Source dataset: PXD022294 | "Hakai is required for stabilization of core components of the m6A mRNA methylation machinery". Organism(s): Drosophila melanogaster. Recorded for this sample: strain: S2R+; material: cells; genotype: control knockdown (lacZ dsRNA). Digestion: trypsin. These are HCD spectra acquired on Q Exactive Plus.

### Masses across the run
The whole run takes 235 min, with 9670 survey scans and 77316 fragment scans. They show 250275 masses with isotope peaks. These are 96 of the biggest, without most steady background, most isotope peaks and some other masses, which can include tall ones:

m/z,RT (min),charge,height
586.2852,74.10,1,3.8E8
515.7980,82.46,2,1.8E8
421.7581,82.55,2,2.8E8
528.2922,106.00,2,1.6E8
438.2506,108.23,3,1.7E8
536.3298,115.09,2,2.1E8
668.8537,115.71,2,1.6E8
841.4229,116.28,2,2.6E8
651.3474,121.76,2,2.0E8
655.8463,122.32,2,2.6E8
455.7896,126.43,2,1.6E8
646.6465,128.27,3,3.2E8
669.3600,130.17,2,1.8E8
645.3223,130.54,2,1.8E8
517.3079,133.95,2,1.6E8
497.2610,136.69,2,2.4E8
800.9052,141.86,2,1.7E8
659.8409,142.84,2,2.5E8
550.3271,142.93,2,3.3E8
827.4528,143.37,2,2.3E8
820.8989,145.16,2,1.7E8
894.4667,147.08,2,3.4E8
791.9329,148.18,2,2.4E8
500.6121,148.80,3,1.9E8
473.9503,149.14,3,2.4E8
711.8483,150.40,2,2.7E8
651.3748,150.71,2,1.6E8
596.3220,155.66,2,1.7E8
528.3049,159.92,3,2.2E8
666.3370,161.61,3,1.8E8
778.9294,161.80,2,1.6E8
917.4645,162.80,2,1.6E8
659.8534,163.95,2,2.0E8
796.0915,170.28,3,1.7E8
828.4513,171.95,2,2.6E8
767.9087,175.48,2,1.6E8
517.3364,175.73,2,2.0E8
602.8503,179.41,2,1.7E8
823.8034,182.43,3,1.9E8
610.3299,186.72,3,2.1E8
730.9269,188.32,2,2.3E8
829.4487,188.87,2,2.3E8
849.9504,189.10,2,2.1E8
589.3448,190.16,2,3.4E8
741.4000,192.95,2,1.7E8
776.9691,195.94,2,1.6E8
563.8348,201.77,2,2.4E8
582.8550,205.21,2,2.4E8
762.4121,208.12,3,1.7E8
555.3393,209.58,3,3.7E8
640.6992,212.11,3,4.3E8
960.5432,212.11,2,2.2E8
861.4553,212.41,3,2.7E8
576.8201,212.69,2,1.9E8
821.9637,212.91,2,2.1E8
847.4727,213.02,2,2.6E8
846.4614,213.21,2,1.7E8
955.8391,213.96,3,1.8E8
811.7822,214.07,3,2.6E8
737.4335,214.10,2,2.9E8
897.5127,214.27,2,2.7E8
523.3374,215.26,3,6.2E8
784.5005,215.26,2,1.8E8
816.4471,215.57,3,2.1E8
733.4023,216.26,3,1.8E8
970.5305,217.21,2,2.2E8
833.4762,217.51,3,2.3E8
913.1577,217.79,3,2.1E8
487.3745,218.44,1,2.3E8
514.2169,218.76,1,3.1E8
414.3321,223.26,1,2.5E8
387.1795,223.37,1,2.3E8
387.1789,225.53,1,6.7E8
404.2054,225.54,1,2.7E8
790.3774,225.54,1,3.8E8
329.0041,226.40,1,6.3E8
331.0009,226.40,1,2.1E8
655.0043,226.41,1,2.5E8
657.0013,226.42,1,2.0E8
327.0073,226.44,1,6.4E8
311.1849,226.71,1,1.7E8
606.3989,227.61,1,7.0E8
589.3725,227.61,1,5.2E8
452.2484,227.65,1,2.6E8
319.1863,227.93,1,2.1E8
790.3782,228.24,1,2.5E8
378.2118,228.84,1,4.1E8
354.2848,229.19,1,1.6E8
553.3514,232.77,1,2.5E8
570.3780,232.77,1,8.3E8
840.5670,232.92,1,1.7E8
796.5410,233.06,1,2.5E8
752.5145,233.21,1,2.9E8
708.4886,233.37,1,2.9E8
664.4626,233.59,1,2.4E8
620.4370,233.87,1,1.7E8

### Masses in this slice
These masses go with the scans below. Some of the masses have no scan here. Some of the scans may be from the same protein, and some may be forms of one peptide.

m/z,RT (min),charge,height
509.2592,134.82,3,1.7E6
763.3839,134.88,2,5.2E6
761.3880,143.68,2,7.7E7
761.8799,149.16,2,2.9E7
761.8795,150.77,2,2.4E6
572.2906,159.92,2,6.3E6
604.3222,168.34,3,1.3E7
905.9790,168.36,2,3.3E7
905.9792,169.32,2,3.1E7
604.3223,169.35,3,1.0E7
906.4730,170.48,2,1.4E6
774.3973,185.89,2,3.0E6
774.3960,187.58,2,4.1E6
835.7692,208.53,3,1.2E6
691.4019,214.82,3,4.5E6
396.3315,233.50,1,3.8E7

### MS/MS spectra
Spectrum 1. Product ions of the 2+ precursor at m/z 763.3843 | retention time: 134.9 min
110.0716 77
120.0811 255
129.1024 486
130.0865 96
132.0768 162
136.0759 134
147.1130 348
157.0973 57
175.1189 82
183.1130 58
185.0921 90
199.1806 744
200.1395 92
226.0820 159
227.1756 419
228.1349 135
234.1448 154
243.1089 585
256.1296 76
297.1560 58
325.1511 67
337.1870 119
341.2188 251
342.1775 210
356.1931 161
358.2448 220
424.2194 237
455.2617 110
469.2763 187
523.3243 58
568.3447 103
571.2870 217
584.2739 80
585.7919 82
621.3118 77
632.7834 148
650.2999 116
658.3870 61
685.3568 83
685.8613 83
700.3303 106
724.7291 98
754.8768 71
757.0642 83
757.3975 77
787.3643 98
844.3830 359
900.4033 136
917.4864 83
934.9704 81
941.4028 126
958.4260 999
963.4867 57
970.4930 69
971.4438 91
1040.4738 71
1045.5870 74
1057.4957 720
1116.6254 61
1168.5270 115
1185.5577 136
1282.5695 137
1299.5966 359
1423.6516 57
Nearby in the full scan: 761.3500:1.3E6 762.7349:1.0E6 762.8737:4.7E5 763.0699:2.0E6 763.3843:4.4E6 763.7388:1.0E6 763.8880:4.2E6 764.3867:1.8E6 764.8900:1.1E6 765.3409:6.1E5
Candidates:
1. LLNQVNGSEFSW[+3.9949]K (confidence 90%)
Peak annotations:
110.0716 77 ?
120.0811 255 imm F
129.1024 486 y(1)-H2O
130.0865 96 y(1)-NH3
132.0768 162 ?
136.0759 134 ?
147.1130 348 y(1)
157.0973 57 ?
175.1189 82 ?
183.1130 58 ?
185.0921 90 ?
199.1806 744 a(2)
200.1395 92 internal LN-CO
226.0820 159 ?
227.1756 419 b(2)
228.1349 135 internal LN
234.1448 154 ?
243.1089 585 internal NQ
256.1296 76 ?
297.1560 58 ?
325.1511 67 ?
337.1870 119 y(2)
341.2188 251 b(3)
342.1775 210 internal NQV
356.1931 161 internal LNQ
358.2448 220 ?
424.2194 237 y(3)
455.2617 110 internal LNQV
469.2763 187 b(4)
523.3243 58 ?
568.3447 103 b(5)
571.2870 217 y(4)
584.2739 80 y(10)-H2O^2+
585.7919 82 ?
621.3118 77 ?
632.7834 148 ?
650.2999 116 y(11)^2+
658.3870 61 ?
685.3568 83 ?
685.8613 83 ?
700.3303 106 y(5)
724.7291 98 ?
754.8768 71 precursor-NH3^2+
757.0642 83 ?
757.3975 77 ?
787.3643 98 y(6)
844.3830 359 y(7)
900.4033 136 ?
917.4864 83 ?
934.9704 81 ?
941.4028 126 y(8)-NH3
958.4260 999 y(8)
963.4867 57 ?
970.4930 69 ?
971.4438 91 ?
1040.4738 71 y(9)-NH3
1045.5870 74 ?
1057.4957 720 y(9)
1116.6254 61 ?
1168.5270 115 y(10)-NH3
1185.5577 136 y(10)
1282.5695 137 y(11)-NH3
1299.5966 359 y(11)
1423.6516 57 ?

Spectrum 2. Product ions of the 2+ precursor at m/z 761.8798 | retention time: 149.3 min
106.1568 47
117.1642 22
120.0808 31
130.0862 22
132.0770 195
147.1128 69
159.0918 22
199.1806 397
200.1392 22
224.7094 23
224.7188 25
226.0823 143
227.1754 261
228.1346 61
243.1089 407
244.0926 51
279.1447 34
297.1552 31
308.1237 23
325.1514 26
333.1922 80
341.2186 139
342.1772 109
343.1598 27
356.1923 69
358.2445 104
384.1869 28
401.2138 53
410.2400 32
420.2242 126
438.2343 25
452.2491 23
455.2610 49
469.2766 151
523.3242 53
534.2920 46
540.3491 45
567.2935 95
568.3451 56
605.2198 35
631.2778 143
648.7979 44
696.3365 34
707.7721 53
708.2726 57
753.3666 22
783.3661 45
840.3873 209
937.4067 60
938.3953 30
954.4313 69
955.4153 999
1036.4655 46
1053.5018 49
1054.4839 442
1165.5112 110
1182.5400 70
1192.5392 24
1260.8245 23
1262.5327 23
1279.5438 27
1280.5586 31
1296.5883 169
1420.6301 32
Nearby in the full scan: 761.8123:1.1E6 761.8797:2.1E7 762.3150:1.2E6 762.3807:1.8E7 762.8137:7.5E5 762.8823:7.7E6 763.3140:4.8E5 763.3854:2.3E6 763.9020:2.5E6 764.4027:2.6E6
Against scan 1, the neutral mass is about 3.01 Da lighter. The peaks in common include scan 1's b(2), b(3), b(4), b(5) and y(1). Shifted by that mass, divided by the ion's charge: that scan's y(8) to 955.4153, y(9) to 1054.4839, y(10) to 1182.5400, y(11) to 1296.5883, y(11)^2+ to 648.7979.
Candidates:
1. LLNQVN[+0.9840]GSEFSWK (confidence 99%)
Peak annotations:
106.1568 47 ?
117.1642 22 ?
120.0808 31 imm F
130.0862 22 y(1)-NH3
132.0770 195 ?
147.1128 69 y(1)
159.0918 22 imm W
199.1806 397 a(2)
200.1392 22 internal LN-CO
224.7094 23 ?
224.7188 25 ?
226.0823 143 ?
227.1754 261 b(2)
228.1346 61 internal LN
243.1089 407 internal NQ
244.0926 51 ?
279.1447 34 ?
297.1552 31 ?
308.1237 23 ?
325.1514 26 ?
333.1922 80 y(2)
341.2186 139 b(3)
342.1772 109 internal NQV
343.1598 27 internal QVN[+0.9840]
356.1923 69 internal LNQ
358.2445 104 ?
384.1869 28 ?
401.2138 53 ?
410.2400 32 ?
420.2242 126 y(3)
438.2343 25 ?
452.2491 23 b(4)-NH3
455.2610 49 internal LNQV
469.2766 151 b(4)
523.3242 53 ?
534.2920 46 ?
540.3491 45 a(5)
567.2935 95 y(4)
568.3451 56 b(5)
605.2198 35 ?
631.2778 143 ?
648.7979 44 y(11)^2+
696.3365 34 y(5)
707.7721 53 ?
708.2726 57 ?
753.3666 22 precursor-NH3^2+
783.3661 45 y(6)
840.3873 209 y(7)
937.4067 60 y(8)-H2O
938.3953 30 y(8)-NH3
954.4313 69 ?
955.4153 999 y(8)
1036.4655 46 y(9)-H2O
1053.5018 49 ?
1054.4839 442 y(9)
1165.5112 110 y(10)-NH3
1182.5400 70 y(10)
1192.5392 24 ?
1260.8245 23 ?
1262.5327 23 ?
1279.5438 27 ?
1280.5586 31 ?
1296.5883 169 y(11)
1420.6301 32 ?

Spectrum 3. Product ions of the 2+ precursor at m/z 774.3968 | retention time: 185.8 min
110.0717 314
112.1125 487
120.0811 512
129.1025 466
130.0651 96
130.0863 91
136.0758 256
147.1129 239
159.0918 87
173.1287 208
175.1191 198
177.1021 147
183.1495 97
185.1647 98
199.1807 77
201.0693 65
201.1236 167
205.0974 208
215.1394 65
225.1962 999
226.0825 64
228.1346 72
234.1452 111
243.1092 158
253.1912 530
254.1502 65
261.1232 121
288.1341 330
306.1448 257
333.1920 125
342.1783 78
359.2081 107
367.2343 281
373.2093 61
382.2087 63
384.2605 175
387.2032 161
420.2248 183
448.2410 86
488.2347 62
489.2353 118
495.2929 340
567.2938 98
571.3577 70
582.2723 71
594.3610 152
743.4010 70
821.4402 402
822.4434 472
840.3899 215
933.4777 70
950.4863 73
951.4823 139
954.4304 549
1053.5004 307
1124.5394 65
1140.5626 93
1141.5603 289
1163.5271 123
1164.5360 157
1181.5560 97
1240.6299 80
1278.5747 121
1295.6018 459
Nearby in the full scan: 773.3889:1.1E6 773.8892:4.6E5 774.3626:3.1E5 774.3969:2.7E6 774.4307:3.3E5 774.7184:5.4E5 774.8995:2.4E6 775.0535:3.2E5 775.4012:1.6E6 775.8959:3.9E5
Compared with scan 2, the neutral mass is about 25.03 Da heavier. The peaks in common include that scan's y(1), y(2), y(3), y(4) and y(7).
Candidates:
1. [+26.0157]-LLNQVNGSEFSWK (confidence 80%)
Peak annotations:
110.0717 314 ?
112.1125 487 a(1)
120.0811 512 imm F
129.1025 466 y(1)-H2O
130.0651 96 ?
130.0863 91 y(1)-NH3
136.0758 256 ?
147.1129 239 y(1)
159.0918 87 imm W
173.1287 208 ?
175.1191 198 ?
177.1021 147 ?
183.1495 97 ?
185.1647 98 ?
199.1807 77 ?
201.0693 65 ?
201.1236 167 ?
205.0974 208 ?
215.1394 65 ?
225.1962 999 a(2)
226.0825 64 ?
228.1346 72 internal LN
234.1452 111 ?
243.1092 158 internal NQ
253.1912 530 b(2)
254.1502 65 ?
261.1232 121 ?
288.1341 330 ?
306.1448 257 ?
333.1920 125 y(2)
342.1783 78 internal NQV
359.2081 107 ?
367.2343 281 b(3)
373.2093 61 ?
382.2087 63 ?
384.2605 175 ?
387.2032 161 ?
420.2248 183 y(3)
448.2410 86 ?
488.2347 62 ?
489.2353 118 ?
495.2929 340 b(4)
567.2938 98 y(4)
571.3577 70 ?
582.2723 71 y(10)-H2O^2+
594.3610 152 b(5)
743.4010 70 ?
821.4402 402 ?
822.4434 472 ?
840.3899 215 y(7)
933.4777 70 ?
950.4863 73 ?
951.4823 139 ?
954.4304 549 y(8)
1053.5004 307 y(9)
1124.5394 65 ?
1140.5626 93 ?
1141.5603 289 ?
1163.5271 123 ?
1164.5360 157 y(10)-NH3
1181.5560 97 y(10)
1240.6299 80 ?
1278.5747 121 y(11)-NH3
1295.6018 459 y(11)

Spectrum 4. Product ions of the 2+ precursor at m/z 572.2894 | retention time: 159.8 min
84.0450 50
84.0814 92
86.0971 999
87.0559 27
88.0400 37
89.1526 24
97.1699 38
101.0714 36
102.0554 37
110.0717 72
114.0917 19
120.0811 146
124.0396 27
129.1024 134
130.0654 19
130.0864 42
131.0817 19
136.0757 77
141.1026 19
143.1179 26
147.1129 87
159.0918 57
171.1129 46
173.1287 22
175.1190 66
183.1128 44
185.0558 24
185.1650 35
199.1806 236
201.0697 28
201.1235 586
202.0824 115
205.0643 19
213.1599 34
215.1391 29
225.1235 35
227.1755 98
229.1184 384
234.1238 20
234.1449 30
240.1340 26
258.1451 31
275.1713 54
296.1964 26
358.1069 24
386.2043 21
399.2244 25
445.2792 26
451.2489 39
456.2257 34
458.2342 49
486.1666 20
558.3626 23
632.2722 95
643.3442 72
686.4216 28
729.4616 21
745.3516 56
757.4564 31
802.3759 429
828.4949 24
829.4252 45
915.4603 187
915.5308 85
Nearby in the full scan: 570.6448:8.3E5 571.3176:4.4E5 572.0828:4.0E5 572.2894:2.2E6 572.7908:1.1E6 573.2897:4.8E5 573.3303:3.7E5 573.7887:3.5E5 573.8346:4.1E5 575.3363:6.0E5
Candidates:
1. DLLGLC[+125.0477]EQK (confidence 99%)
Peak annotations:
84.0450 50 imm E-H2O
84.0814 92 imm K-NH3
86.0971 999 imm L/I
87.0559 27 ?
88.0400 37 a(1)
89.1526 24 ?
97.1699 38 ?
101.0714 36 imm Q
102.0554 37 imm E
110.0717 72 ?
114.0917 19 ?
120.0811 146 ?
124.0396 27 ?
129.1024 134 y(1)-H2O
130.0654 19 ?
130.0864 42 y(1)-NH3
131.0817 19 ?
136.0757 77 ?
141.1026 19 ?
143.1179 26 internal LG-CO
147.1129 87 y(1)
159.0918 57 ?
171.1129 46 internal LG
173.1287 22 ?
175.1190 66 ?
183.1128 44 ?
185.0558 24 ?
185.1650 35 ?
199.1806 236 internal LL-CO
201.0697 28 ?
201.1235 586 a(2)
202.0824 115 ?
205.0643 19 ?
213.1599 34 ?
215.1391 29 ?
225.1235 35 ?
227.1755 98 internal LL
229.1184 384 b(2)
234.1238 20 ?
234.1449 30 ?
240.1340 26 ?
258.1451 31 y(2)-NH3
275.1713 54 y(2)
296.1964 26 ?
358.1069 24 internal C[+125.0477]E
386.2043 21 y(3)-H2O
399.2244 25 b(4)
445.2792 26 ?
451.2489 39 ?
456.2257 34 ?
458.2342 49 y(7)^2+
486.1666 20 internal C[+125.0477]EQ
558.3626 23 ?
632.2722 95 y(4)
643.3442 72 ?
686.4216 28 ?
729.4616 21 ?
745.3516 56 y(5)
757.4564 31 ?
802.3759 429 y(6)
828.4949 24 ?
829.4252 45 ?
915.4603 187 y(7)
915.5308 85 ?

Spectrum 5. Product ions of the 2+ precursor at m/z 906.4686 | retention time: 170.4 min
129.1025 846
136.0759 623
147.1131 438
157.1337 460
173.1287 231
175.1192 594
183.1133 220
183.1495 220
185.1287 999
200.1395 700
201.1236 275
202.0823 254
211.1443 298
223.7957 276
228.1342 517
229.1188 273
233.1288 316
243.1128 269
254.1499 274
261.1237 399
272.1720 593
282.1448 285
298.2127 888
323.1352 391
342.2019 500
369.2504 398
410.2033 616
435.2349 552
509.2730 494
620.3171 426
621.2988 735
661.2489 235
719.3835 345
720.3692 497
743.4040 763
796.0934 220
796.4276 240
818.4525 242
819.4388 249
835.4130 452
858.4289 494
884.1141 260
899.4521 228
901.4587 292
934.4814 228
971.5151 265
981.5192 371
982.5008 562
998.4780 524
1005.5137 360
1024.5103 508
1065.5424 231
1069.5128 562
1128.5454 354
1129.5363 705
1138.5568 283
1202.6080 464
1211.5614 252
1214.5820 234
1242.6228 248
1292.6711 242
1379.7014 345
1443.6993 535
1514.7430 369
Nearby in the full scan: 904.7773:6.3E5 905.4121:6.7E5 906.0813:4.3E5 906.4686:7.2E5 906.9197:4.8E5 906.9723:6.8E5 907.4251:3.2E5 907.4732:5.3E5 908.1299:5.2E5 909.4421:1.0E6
Candidates:
1. AIIASNIM[+15.9949]YVVGQ[+0.9840]YPR (confidence 95%)
Peak annotations:
129.1025 846 ?
136.0759 623 imm Y
147.1131 438 ?
157.1337 460 a(2)
173.1287 231 ?
175.1192 594 y(1)
183.1133 220 ?
183.1495 220 ?
185.1287 999 b(2)
200.1395 700 ?
201.1236 275 ?
202.0823 254 ?
211.1443 298 ?
223.7957 276 ?
228.1342 517 ?
229.1188 273 ?
233.1288 316 ?
243.1128 269 ?
254.1499 274 ?
261.1237 399 ?
272.1720 593 y(2)
282.1448 285 ?
298.2127 888 b(3)
323.1352 391 ?
342.2019 500 ?
369.2504 398 b(4)
410.2033 616 ?
435.2349 552 y(3)
509.2730 494 ?
620.3171 426 ?
621.2988 735 y(5)
661.2489 235 ?
719.3835 345 ?
720.3692 497 y(6)
743.4040 763 ?
796.0934 220 ?
796.4276 240 ?
818.4525 242 ?
819.4388 249 y(7)
835.4130 452 ?
858.4289 494 ?
884.1141 260 ?
899.4521 228 ?
901.4587 292 ?
934.4814 228 ?
971.5151 265 ?
981.5192 371 ?
982.5008 562 y(8)
998.4780 524 ?
1005.5137 360 ?
1024.5103 508 ?
1065.5424 231 y(9)-CH4SO
1069.5128 562 ?
1128.5454 354 ?
1129.5363 705 y(9)
1138.5568 283 ?
1202.6080 464 ?
1211.5614 252 ?
1214.5820 234 ?
1242.6228 248 y(10)
1292.6711 242 y(11)-CH4SO
1379.7014 345 y(12)-CH4SO
1443.6993 535 y(12)
1514.7430 369 y(13)

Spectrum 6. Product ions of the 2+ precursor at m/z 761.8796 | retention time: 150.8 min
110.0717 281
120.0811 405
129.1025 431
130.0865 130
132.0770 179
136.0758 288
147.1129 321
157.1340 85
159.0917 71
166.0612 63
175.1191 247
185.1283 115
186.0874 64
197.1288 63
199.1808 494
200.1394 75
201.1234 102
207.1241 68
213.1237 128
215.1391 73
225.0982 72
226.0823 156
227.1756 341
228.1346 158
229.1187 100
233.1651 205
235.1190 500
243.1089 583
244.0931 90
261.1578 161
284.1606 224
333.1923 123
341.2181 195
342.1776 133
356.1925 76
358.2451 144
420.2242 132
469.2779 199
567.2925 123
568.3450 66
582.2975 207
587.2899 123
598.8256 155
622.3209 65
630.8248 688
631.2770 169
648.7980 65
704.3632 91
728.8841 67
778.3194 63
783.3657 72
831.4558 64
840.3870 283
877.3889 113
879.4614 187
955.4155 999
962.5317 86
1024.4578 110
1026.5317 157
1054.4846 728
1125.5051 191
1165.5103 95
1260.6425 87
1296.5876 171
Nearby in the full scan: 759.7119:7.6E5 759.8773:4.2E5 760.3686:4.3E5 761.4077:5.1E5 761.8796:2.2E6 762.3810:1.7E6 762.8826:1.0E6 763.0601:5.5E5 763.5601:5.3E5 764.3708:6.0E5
The same precursor as scan 2, but 2 min later. The peaks in common include that scan's y(3), y(4), y(6), y(7), y(8), y(9), y(11) and y(11)^2+.
Candidates:
1. LLNQVN[+0.9840]GSEFSWK (confidence 99%)
Peak annotations:
110.0717 281 ?
120.0811 405 imm F
129.1025 431 y(1)-H2O
130.0865 130 y(1)-NH3
132.0770 179 ?
136.0758 288 ?
147.1129 321 y(1)
157.1340 85 ?
159.0917 71 imm W
166.0612 63 ?
175.1191 247 ?
185.1283 115 ?
186.0874 64 ?
197.1288 63 ?
199.1808 494 a(2)
200.1394 75 internal LN-CO
201.1234 102 ?
207.1241 68 ?
213.1237 128 ?
215.1391 73 ?
225.0982 72 ?
226.0823 156 ?
227.1756 341 b(2)
228.1346 158 internal LN
229.1187 100 ?
233.1651 205 ?
235.1190 500 ?
243.1089 583 internal NQ
244.0931 90 ?
261.1578 161 ?
284.1606 224 ?
333.1923 123 y(2)
341.2181 195 b(3)
342.1776 133 internal NQV
356.1925 76 internal LNQ
358.2451 144 ?
420.2242 132 y(3)
469.2779 199 b(4)
567.2925 123 y(4)
568.3450 66 b(5)
582.2975 207 ?
587.2899 123 ?
598.8256 155 ?
622.3209 65 ?
630.8248 688 ?
631.2770 169 ?
648.7980 65 y(11)^2+
704.3632 91 ?
728.8841 67 ?
778.3194 63 ?
783.3657 72 y(6)
831.4558 64 ?
840.3870 283 y(7)
877.3889 113 ?
879.4614 187 ?
955.4155 999 y(8)
962.5317 86 ?
1024.4578 110 ?
1026.5317 157 ?
1054.4846 728 y(9)
1125.5051 191 ?
1165.5103 95 y(10)-NH3
1260.6425 87 ?
1296.5876 171 y(11)

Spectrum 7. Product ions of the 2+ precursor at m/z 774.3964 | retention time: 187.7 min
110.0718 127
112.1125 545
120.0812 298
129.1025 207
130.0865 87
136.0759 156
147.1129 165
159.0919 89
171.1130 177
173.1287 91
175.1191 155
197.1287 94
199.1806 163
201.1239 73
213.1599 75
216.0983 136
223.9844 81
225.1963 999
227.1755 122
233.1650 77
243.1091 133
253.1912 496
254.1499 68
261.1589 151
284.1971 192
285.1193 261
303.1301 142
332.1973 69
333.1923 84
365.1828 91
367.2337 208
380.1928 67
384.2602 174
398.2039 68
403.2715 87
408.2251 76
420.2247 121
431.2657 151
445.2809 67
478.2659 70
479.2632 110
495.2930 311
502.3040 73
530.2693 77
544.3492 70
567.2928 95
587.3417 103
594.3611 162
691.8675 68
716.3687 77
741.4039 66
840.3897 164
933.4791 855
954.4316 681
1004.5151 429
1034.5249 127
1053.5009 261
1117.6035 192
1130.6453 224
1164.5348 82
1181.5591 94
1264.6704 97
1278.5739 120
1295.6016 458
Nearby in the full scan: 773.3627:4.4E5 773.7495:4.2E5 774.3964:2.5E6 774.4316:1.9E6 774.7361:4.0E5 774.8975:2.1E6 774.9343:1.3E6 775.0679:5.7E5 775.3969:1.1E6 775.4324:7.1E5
Against scan 2, this peptide measures about 25.03 Da heavier. The peaks in common include that scan's y(1), y(2), y(3), y(4) and y(7).
Candidates:
1. [+26.0157]-LLNQVNGSEFSWK (confidence 65%)
Peak annotations:
110.0718 127 ?
112.1125 545 a(1)
120.0812 298 imm F
129.1025 207 y(1)-H2O
130.0865 87 y(1)-NH3
136.0759 156 ?
147.1129 165 y(1)
159.0919 89 imm W
171.1130 177 ?
173.1287 91 ?
175.1191 155 ?
197.1287 94 ?
199.1806 163 ?
201.1239 73 ?
213.1599 75 ?
216.0983 136 ?
223.9844 81 ?
225.1963 999 a(2)
227.1755 122 ?
233.1650 77 ?
243.1091 133 internal NQ
253.1912 496 b(2)
254.1499 68 ?
261.1589 151 ?
284.1971 192 ?
285.1193 261 ?
303.1301 142 ?
332.1973 69 ?
333.1923 84 y(2)
365.1828 91 ?
367.2337 208 b(3)
380.1928 67 ?
384.2602 174 ?
398.2039 68 ?
403.2715 87 ?
408.2251 76 ?
420.2247 121 y(3)
431.2657 151 ?
445.2809 67 ?
478.2659 70 b(4)-NH3
479.2632 110 ?
495.2930 311 b(4)
502.3040 73 ?
530.2693 77 ?
544.3492 70 ?
567.2928 95 y(4)
587.3417 103 ?
594.3611 162 b(5)
691.8675 68 ?
716.3687 77 ?
741.4039 66 ?
840.3897 164 y(7)
933.4791 855 ?
954.4316 681 y(8)
1004.5151 429 ?
1034.5249 127 ?
1053.5009 261 y(9)
1117.6035 192 ?
1130.6453 224 ?
1164.5348 82 y(10)-NH3
1181.5591 94 y(10)
1264.6704 97 ?
1278.5739 120 y(11)-NH3
1295.6016 458 y(11)

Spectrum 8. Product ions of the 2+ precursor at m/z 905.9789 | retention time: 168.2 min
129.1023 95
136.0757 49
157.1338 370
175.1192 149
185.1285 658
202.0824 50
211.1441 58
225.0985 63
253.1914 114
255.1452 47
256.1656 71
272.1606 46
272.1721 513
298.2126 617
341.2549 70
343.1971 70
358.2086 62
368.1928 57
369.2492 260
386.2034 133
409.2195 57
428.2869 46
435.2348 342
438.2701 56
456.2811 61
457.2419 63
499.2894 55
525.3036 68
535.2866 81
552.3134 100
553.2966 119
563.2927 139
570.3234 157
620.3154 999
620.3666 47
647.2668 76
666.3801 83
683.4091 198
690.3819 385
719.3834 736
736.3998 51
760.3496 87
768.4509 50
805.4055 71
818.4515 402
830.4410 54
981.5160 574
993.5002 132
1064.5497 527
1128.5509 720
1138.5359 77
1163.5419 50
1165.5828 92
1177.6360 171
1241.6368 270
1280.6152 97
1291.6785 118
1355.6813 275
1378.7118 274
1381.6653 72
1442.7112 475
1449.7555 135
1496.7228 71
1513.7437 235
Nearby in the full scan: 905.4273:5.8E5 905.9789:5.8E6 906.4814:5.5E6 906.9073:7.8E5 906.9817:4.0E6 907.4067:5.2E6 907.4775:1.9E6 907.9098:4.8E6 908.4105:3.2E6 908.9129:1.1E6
Against scan 5, this peptide measures about 0.98 Da lighter. The peaks in common include that scan's b(2), b(3), b(4), y(1), y(2) and y(3). Moved by the same mass: that scan's y(5) to 620.3154, y(6) to 719.3834, y(7) to 818.4515, y(8) to 981.5160, y(9) to 1128.5509.
Candidates:
1. AIIASNIM[+15.9949]YVVGQYPR (confidence 99%)
Peak annotations:
129.1023 95 ?
136.0757 49 imm Y
157.1338 370 a(2)
175.1192 149 y(1)
185.1285 658 b(2)
202.0824 50 internal SN
211.1441 58 ?
225.0985 63 ?
253.1914 114 ?
255.1452 47 y(2)-NH3
256.1656 71 internal VVG
272.1606 46 internal IAS
272.1721 513 y(2)
298.2126 617 b(3)
341.2549 70 a(4)
343.1971 70 ?
358.2086 62 ?
368.1928 57 ?
369.2492 260 b(4)
386.2034 133 internal IASN
409.2195 57 ?
428.2869 46 a(5)
435.2348 342 y(3)
438.2701 56 b(5)-H2O
456.2811 61 b(5)
457.2419 63 ?
499.2894 55 ?
525.3036 68 ?
535.2866 81 ?
552.3134 100 b(6)-H2O
553.2966 119 b(6)-NH3
563.2927 139 y(4)
570.3234 157 b(6)
620.3154 999 y(5)
620.3666 47 ?
647.2668 76 ?
666.3801 83 b(7)-NH3
683.4091 198 b(7)
690.3819 385 ?
719.3834 736 y(6)
736.3998 51 ?
760.3496 87 ?
768.4509 50 ?
805.4055 71 y(14)-NH3^2+
818.4515 402 y(7)
830.4410 54 b(8)
981.5160 574 y(8)
993.5002 132 b(9)
1064.5497 527 y(9)-CH4SO
1128.5509 720 y(9)
1138.5359 77 ?
1163.5419 50 ?
1165.5828 92 ?
1177.6360 171 y(10)-CH4SO
1241.6368 270 y(10)
1280.6152 97 ?
1291.6785 118 y(11)-CH4SO
1355.6813 275 y(11)
1378.7118 274 y(12)-CH4SO
1381.6653 72 ?
1442.7112 475 y(12)
1449.7555 135 y(13)-CH4SO
1496.7228 71 y(13)-NH3
1513.7437 235 y(13)

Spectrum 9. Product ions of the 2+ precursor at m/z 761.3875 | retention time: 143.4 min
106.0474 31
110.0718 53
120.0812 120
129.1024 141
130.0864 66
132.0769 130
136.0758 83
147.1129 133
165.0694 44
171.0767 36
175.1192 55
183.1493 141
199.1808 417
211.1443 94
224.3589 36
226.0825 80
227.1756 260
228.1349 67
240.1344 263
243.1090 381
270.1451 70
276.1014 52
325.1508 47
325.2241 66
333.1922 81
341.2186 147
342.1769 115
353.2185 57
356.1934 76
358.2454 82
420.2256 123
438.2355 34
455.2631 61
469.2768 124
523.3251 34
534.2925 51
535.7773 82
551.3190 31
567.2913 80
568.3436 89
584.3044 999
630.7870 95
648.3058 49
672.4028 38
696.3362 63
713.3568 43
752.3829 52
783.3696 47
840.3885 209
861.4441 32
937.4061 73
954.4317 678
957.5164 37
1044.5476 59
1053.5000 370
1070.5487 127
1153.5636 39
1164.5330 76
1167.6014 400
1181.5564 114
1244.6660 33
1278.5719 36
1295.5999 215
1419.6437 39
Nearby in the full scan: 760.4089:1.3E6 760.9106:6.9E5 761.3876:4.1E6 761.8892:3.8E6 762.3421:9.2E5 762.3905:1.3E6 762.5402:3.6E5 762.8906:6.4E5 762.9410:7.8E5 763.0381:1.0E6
Compared with scan 6, this peptide measures about 0.98 Da lighter. Shared peaks include scan 6's b(4), b(5), y(1), y(2), y(3), y(4), y(6) and y(7). Shifted by that mass, divided by the ion's charge: that scan's y(8) to 954.4317, y(9) to 1053.5000, y(11) to 1295.5999, y(11)^2+ to 648.3058.
Candidates:
1. LLNQVNGSEFSWK (confidence 99%)
Peak annotations:
106.0474 31 ?
110.0718 53 ?
120.0812 120 imm F
129.1024 141 y(1)-H2O
130.0864 66 y(1)-NH3
132.0769 130 ?
136.0758 83 ?
147.1129 133 y(1)
165.0694 44 ?
171.0767 36 ?
175.1192 55 ?
183.1493 141 ?
199.1808 417 a(2)
211.1443 94 ?
224.3589 36 ?
226.0825 80 ?
227.1756 260 b(2)
228.1349 67 internal LN
240.1344 263 ?
243.1090 381 internal NQ
270.1451 70 ?
276.1014 52 ?
325.1508 47 ?
325.2241 66 ?
333.1922 81 y(2)
341.2186 147 b(3)
342.1769 115 internal NQV
353.2185 57 ?
356.1934 76 internal LNQ
358.2454 82 ?
420.2256 123 y(3)
438.2355 34 ?
455.2631 61 internal LNQV
469.2768 124 b(4)
523.3251 34 ?
534.2925 51 ?
535.7773 82 ?
551.3190 31 b(5)-NH3
567.2913 80 y(4)
568.3436 89 b(5)
584.3044 999 ?
630.7870 95 ?
648.3058 49 y(11)^2+
672.4028 38 ?
696.3362 63 y(5)
713.3568 43 ?
752.3829 52 precursor-H2O^2+
783.3696 47 y(6)
840.3885 209 y(7)
861.4441 32 ?
937.4061 73 y(8)-NH3
954.4317 678 y(8)
957.5164 37 ?
1044.5476 59 ?
1053.5000 370 y(9)
1070.5487 127 ?
1153.5636 39 ?
1164.5330 76 y(10)-NH3
1167.6014 400 ?
1181.5564 114 y(10)
1244.6660 33 ?
1278.5719 36 y(11)-NH3
1295.5999 215 y(11)
1419.6437 39 ?
Probably co-isolated: AAPLPPGEDLLAAER, charge 2, m/z 760.41; its peaks: y(1) 175.1192, b(3) 240.1344, b(4) 353.2185, y(6) 672.4028, y(10) 1070.5487, y(11) 1167.6014

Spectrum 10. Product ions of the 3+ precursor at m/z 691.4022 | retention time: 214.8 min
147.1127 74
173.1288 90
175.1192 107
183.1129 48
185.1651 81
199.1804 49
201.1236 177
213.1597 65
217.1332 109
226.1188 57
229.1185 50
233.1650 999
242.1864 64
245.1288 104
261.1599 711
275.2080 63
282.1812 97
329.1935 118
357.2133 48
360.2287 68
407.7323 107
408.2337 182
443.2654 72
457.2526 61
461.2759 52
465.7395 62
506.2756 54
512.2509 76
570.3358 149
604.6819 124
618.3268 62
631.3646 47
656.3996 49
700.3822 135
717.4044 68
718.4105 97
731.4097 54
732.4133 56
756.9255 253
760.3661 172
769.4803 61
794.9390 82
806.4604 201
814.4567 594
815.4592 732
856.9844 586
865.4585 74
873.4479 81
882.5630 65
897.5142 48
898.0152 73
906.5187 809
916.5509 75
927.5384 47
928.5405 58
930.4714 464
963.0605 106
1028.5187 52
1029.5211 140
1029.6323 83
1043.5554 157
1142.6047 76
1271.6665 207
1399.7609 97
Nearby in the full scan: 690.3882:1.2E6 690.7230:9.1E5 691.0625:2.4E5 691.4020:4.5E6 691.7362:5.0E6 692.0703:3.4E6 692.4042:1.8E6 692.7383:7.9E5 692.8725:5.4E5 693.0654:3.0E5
Candidates:
1. FLVTVIKDLLGLC[+125.0477]EQKK (confidence 99%)
Peak annotations:
147.1127 74 y(1)
173.1288 90 internal VT-CO
175.1192 107 ?
183.1129 48 internal VT-H2O
185.1651 81 internal LV-CO
199.1804 49 ?
201.1236 177 internal VT
213.1597 65 internal LV
217.1332 109 ?
226.1188 57 ?
229.1185 50 internal DL
233.1650 999 a(2)
242.1864 64 internal IK
245.1288 104 ?
261.1599 711 b(2)
275.2080 63 y(2)
282.1812 97 ?
329.1935 118 ?
357.2133 48 internal IKD
360.2287 68 b(3)
407.7323 107 ?
408.2337 182 ?
443.2654 72 b(4)-H2O
457.2526 61 ?
461.2759 52 b(4)
465.7395 62 y(7)^2+
506.2756 54 ?
512.2509 76 internal LGLC[+125.0477]
570.3358 149 ?
604.6819 124 y(15)^3+
618.3268 62 ?
631.3646 47 ?
656.3996 49 ?
700.3822 135 y(11)^2+
717.4044 68 ?
718.4105 97 ?
731.4097 54 ?
732.4133 56 ?
756.9255 253 y(12)^2+
760.3661 172 y(5)
769.4803 61 ?
794.9390 82 ?
806.4604 201 y(13)^2+
814.4567 594 ?
815.4592 732 ?
856.9844 586 y(14)^2+
865.4585 74 ?
873.4479 81 y(6)
882.5630 65 ?
897.5142 48 y(15)-H2O^2+
898.0152 73 y(15)-H2O^2+ iso1
906.5187 809 y(15)^2+
916.5509 75 b(8)
927.5384 47 ?
928.5405 58 ?
930.4714 464 y(7)
963.0605 106 y(16)^2+
1028.5187 52 ?
1029.5211 140 ?
1029.6323 83 b(9)
1043.5554 157 y(8)
1142.6047 76 ?
1271.6665 207 y(10)
1399.7609 97 y(11)

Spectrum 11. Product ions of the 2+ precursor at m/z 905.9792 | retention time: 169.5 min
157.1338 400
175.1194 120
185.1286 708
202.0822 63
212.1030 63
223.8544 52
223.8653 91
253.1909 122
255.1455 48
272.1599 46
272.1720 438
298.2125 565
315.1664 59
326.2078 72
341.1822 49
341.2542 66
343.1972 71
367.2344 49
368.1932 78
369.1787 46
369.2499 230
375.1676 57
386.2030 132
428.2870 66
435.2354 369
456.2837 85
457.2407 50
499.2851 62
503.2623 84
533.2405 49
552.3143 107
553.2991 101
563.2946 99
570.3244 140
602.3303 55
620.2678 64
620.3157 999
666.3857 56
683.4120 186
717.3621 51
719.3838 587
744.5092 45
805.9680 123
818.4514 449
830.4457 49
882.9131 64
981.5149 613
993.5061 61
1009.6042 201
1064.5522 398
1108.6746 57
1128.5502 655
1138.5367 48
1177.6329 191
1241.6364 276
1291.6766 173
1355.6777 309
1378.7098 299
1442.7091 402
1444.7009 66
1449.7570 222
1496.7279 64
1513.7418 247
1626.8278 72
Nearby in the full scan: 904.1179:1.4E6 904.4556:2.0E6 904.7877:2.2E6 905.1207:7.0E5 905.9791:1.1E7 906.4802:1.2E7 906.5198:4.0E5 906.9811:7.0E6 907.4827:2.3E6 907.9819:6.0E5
Same precursor as scan 8. The peaks in common include scan 8's y(6), y(7), y(8), y(9), y(10), y(11), y(12) and y(13).
Candidates:
1. AIIASNIM[+15.9949]YVVGQYPR (confidence 99%)
Peak annotations:
157.1338 400 a(2)
175.1194 120 y(1)
185.1286 708 b(2)
202.0822 63 internal SN
212.1030 63 ?
223.8544 52 ?
223.8653 91 ?
253.1909 122 ?
255.1455 48 y(2)-NH3
272.1599 46 internal IAS
272.1720 438 y(2)
298.2125 565 b(3)
315.1664 59 internal SNI
326.2078 72 ?
341.1822 49 ?
341.2542 66 a(4)
343.1972 71 ?
367.2344 49 ?
368.1932 78 ?
369.1787 46 ?
369.2499 230 b(4)
375.1676 57 internal NIM[+15.9949]
386.2030 132 internal IASN
428.2870 66 a(5)
435.2354 369 y(3)
456.2837 85 b(5)
457.2407 50 ?
499.2851 62 ?
503.2623 84 ?
533.2405 49 ?
552.3143 107 b(6)-H2O
553.2991 101 b(6)-NH3
563.2946 99 y(4)
570.3244 140 b(6)
602.3303 55 ?
620.2678 64 ?
620.3157 999 y(5)
666.3857 56 b(7)-NH3
683.4120 186 b(7)
717.3621 51 ?
719.3838 587 y(6)
744.5092 45 ?
805.9680 123 ?
818.4514 449 y(7)
830.4457 49 b(8)
882.9131 64 ?
981.5149 613 y(8)
993.5061 61 b(9)
1009.6042 201 ?
1064.5522 398 y(9)-CH4SO
1108.6746 57 ?
1128.5502 655 y(9)
1138.5367 48 ?
1177.6329 191 y(10)-CH4SO
1241.6364 276 y(10)
1291.6766 173 y(11)-CH4SO
1355.6777 309 y(11)
1378.7098 299 y(12)-CH4SO
1442.7091 402 y(12)
1444.7009 66 ?
1449.7570 222 y(13)-CH4SO
1496.7279 64 y(13)-NH3
1513.7418 247 y(13)
1626.8278 72 y(14)

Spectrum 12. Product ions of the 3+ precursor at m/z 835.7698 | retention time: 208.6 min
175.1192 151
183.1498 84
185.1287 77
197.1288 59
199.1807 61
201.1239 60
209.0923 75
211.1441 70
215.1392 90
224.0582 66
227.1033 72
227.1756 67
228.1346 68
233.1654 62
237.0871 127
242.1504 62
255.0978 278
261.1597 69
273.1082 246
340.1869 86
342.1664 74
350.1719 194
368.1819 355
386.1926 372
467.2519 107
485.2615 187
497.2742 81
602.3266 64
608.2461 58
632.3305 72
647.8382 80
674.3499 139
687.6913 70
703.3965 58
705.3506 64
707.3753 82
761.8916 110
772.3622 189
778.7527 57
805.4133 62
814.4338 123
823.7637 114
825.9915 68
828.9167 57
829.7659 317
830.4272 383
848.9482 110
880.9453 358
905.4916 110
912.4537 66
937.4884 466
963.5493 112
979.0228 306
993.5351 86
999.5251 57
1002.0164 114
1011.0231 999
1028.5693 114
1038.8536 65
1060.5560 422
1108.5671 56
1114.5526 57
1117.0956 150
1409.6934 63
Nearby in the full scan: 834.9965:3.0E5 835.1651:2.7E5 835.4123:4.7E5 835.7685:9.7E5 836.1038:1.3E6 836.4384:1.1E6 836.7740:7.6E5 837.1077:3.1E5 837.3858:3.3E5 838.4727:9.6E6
Candidates:
1. [+42.0106]-ETLVFLTHLDSVDTDRIM[+15.9949]TLK (confidence 80%)
Peak annotations:
175.1192 151 ?
183.1498 84 ?
185.1287 77 ?
197.1288 59 internal TL-H2O
199.1807 61 ?
201.1239 60 ?
209.0923 75 ?
211.1441 70 ?
215.1392 90 internal TL
224.0582 66 ?
227.1033 72 ?
227.1756 67 ?
228.1346 68 ?
233.1654 62 internal FL-CO
237.0871 127 ?
242.1504 62 ?
255.0978 278 b(2)-H2O
261.1597 69 internal FL
273.1082 246 b(2)
340.1869 86 ?
342.1664 74 ?
350.1719 194 ?
368.1819 355 b(3)-H2O
386.1926 372 b(3)
467.2519 107 b(4)-H2O
485.2615 187 b(4)
497.2742 81 y(8)^2+
602.3266 64 ?
608.2461 58 ?
632.3305 72 b(5)
647.8382 80 y(11)^2+
674.3499 139 ?
687.6913 70 ?
703.3965 58 ?
705.3506 64 y(12)^2+
707.3753 82 y(18)^3+
761.8916 110 y(13)^2+
772.3622 189 ?
778.7527 57 y(20)^3+
805.4133 62 ?
814.4338 123 precursor-CH4SO^3+
823.7637 114 ?
825.9915 68 ?
828.9167 57 ?
829.7659 317 precursor-H2O^3+
830.4272 383 y(14)^2+
848.9482 110 y(15)-CH4SO^2+
880.9453 358 y(15)^2+
905.4916 110 y(16)-CH4SO^2+
912.4537 66 ?
937.4884 466 y(16)^2+
963.5493 112 ?
979.0228 306 y(17)-CH4SO^2+
993.5351 86 y(8)
999.5251 57 ?
1002.0164 114 y(17)-H2O^2+
1011.0231 999 y(17)^2+
1028.5693 114 ?
1038.8536 65 ?
1060.5560 422 y(18)^2+
1108.5671 56 y(9)
1114.5526 57 b(19)-H2O^2+
1117.0956 150 y(19)^2+
1409.6934 63 y(12)

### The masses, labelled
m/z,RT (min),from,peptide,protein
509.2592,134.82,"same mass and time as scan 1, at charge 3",LLNQVNGSEFSW[+3.9949]K,emb
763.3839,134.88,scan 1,LLNQVNGSEFSW[+3.9949]K,emb
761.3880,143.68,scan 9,LLNQVNGSEFSWK,emb
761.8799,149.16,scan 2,LLNQVN[+0.9840]GSEFSWK,emb
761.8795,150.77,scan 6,LLNQVN[+0.9840]GSEFSWK,emb
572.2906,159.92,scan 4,DLLGLC[+125.0477]EQK,emb
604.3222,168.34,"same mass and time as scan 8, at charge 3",AIIASNIM[+15.9949]YVVGQYPR,emb
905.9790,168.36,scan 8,AIIASNIM[+15.9949]YVVGQYPR,emb
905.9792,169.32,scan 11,AIIASNIM[+15.9949]YVVGQYPR,emb
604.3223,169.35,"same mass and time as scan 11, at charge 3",AIIASNIM[+15.9949]YVVGQYPR,emb
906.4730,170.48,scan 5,AIIASNIM[+15.9949]YVVGQ[+0.9840]YPR,emb
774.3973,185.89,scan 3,[+26.0157]-LLNQVNGSEFSWK (uncertain),"emb, if the peptide is right"
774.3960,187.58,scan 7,[+26.0157]-LLNQVNGSEFSWK (uncertain),"emb, if the peptide is right"
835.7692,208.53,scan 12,[+42.0106]-ETLVFLTHLDSVDTDRIM[+15.9949]TLK (uncertain),"emb, if the peptide is right"
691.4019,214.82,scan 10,FLVTVIKDLLGLC[+125.0477]EQKK,emb
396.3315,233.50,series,"likely an ethoxylated polymer, in a series with steps of C2H4O",-

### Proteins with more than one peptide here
- Scans 1, 2, 4, 5, 6, 8, 9, 10 and 11: 4 peptides of Exportin-1 (emb, Q9TVM2). These scans cover residues 472-484, 508-524 and 530-545 of its 1063 residues. Scans 3, 7 and 12 may belong here too.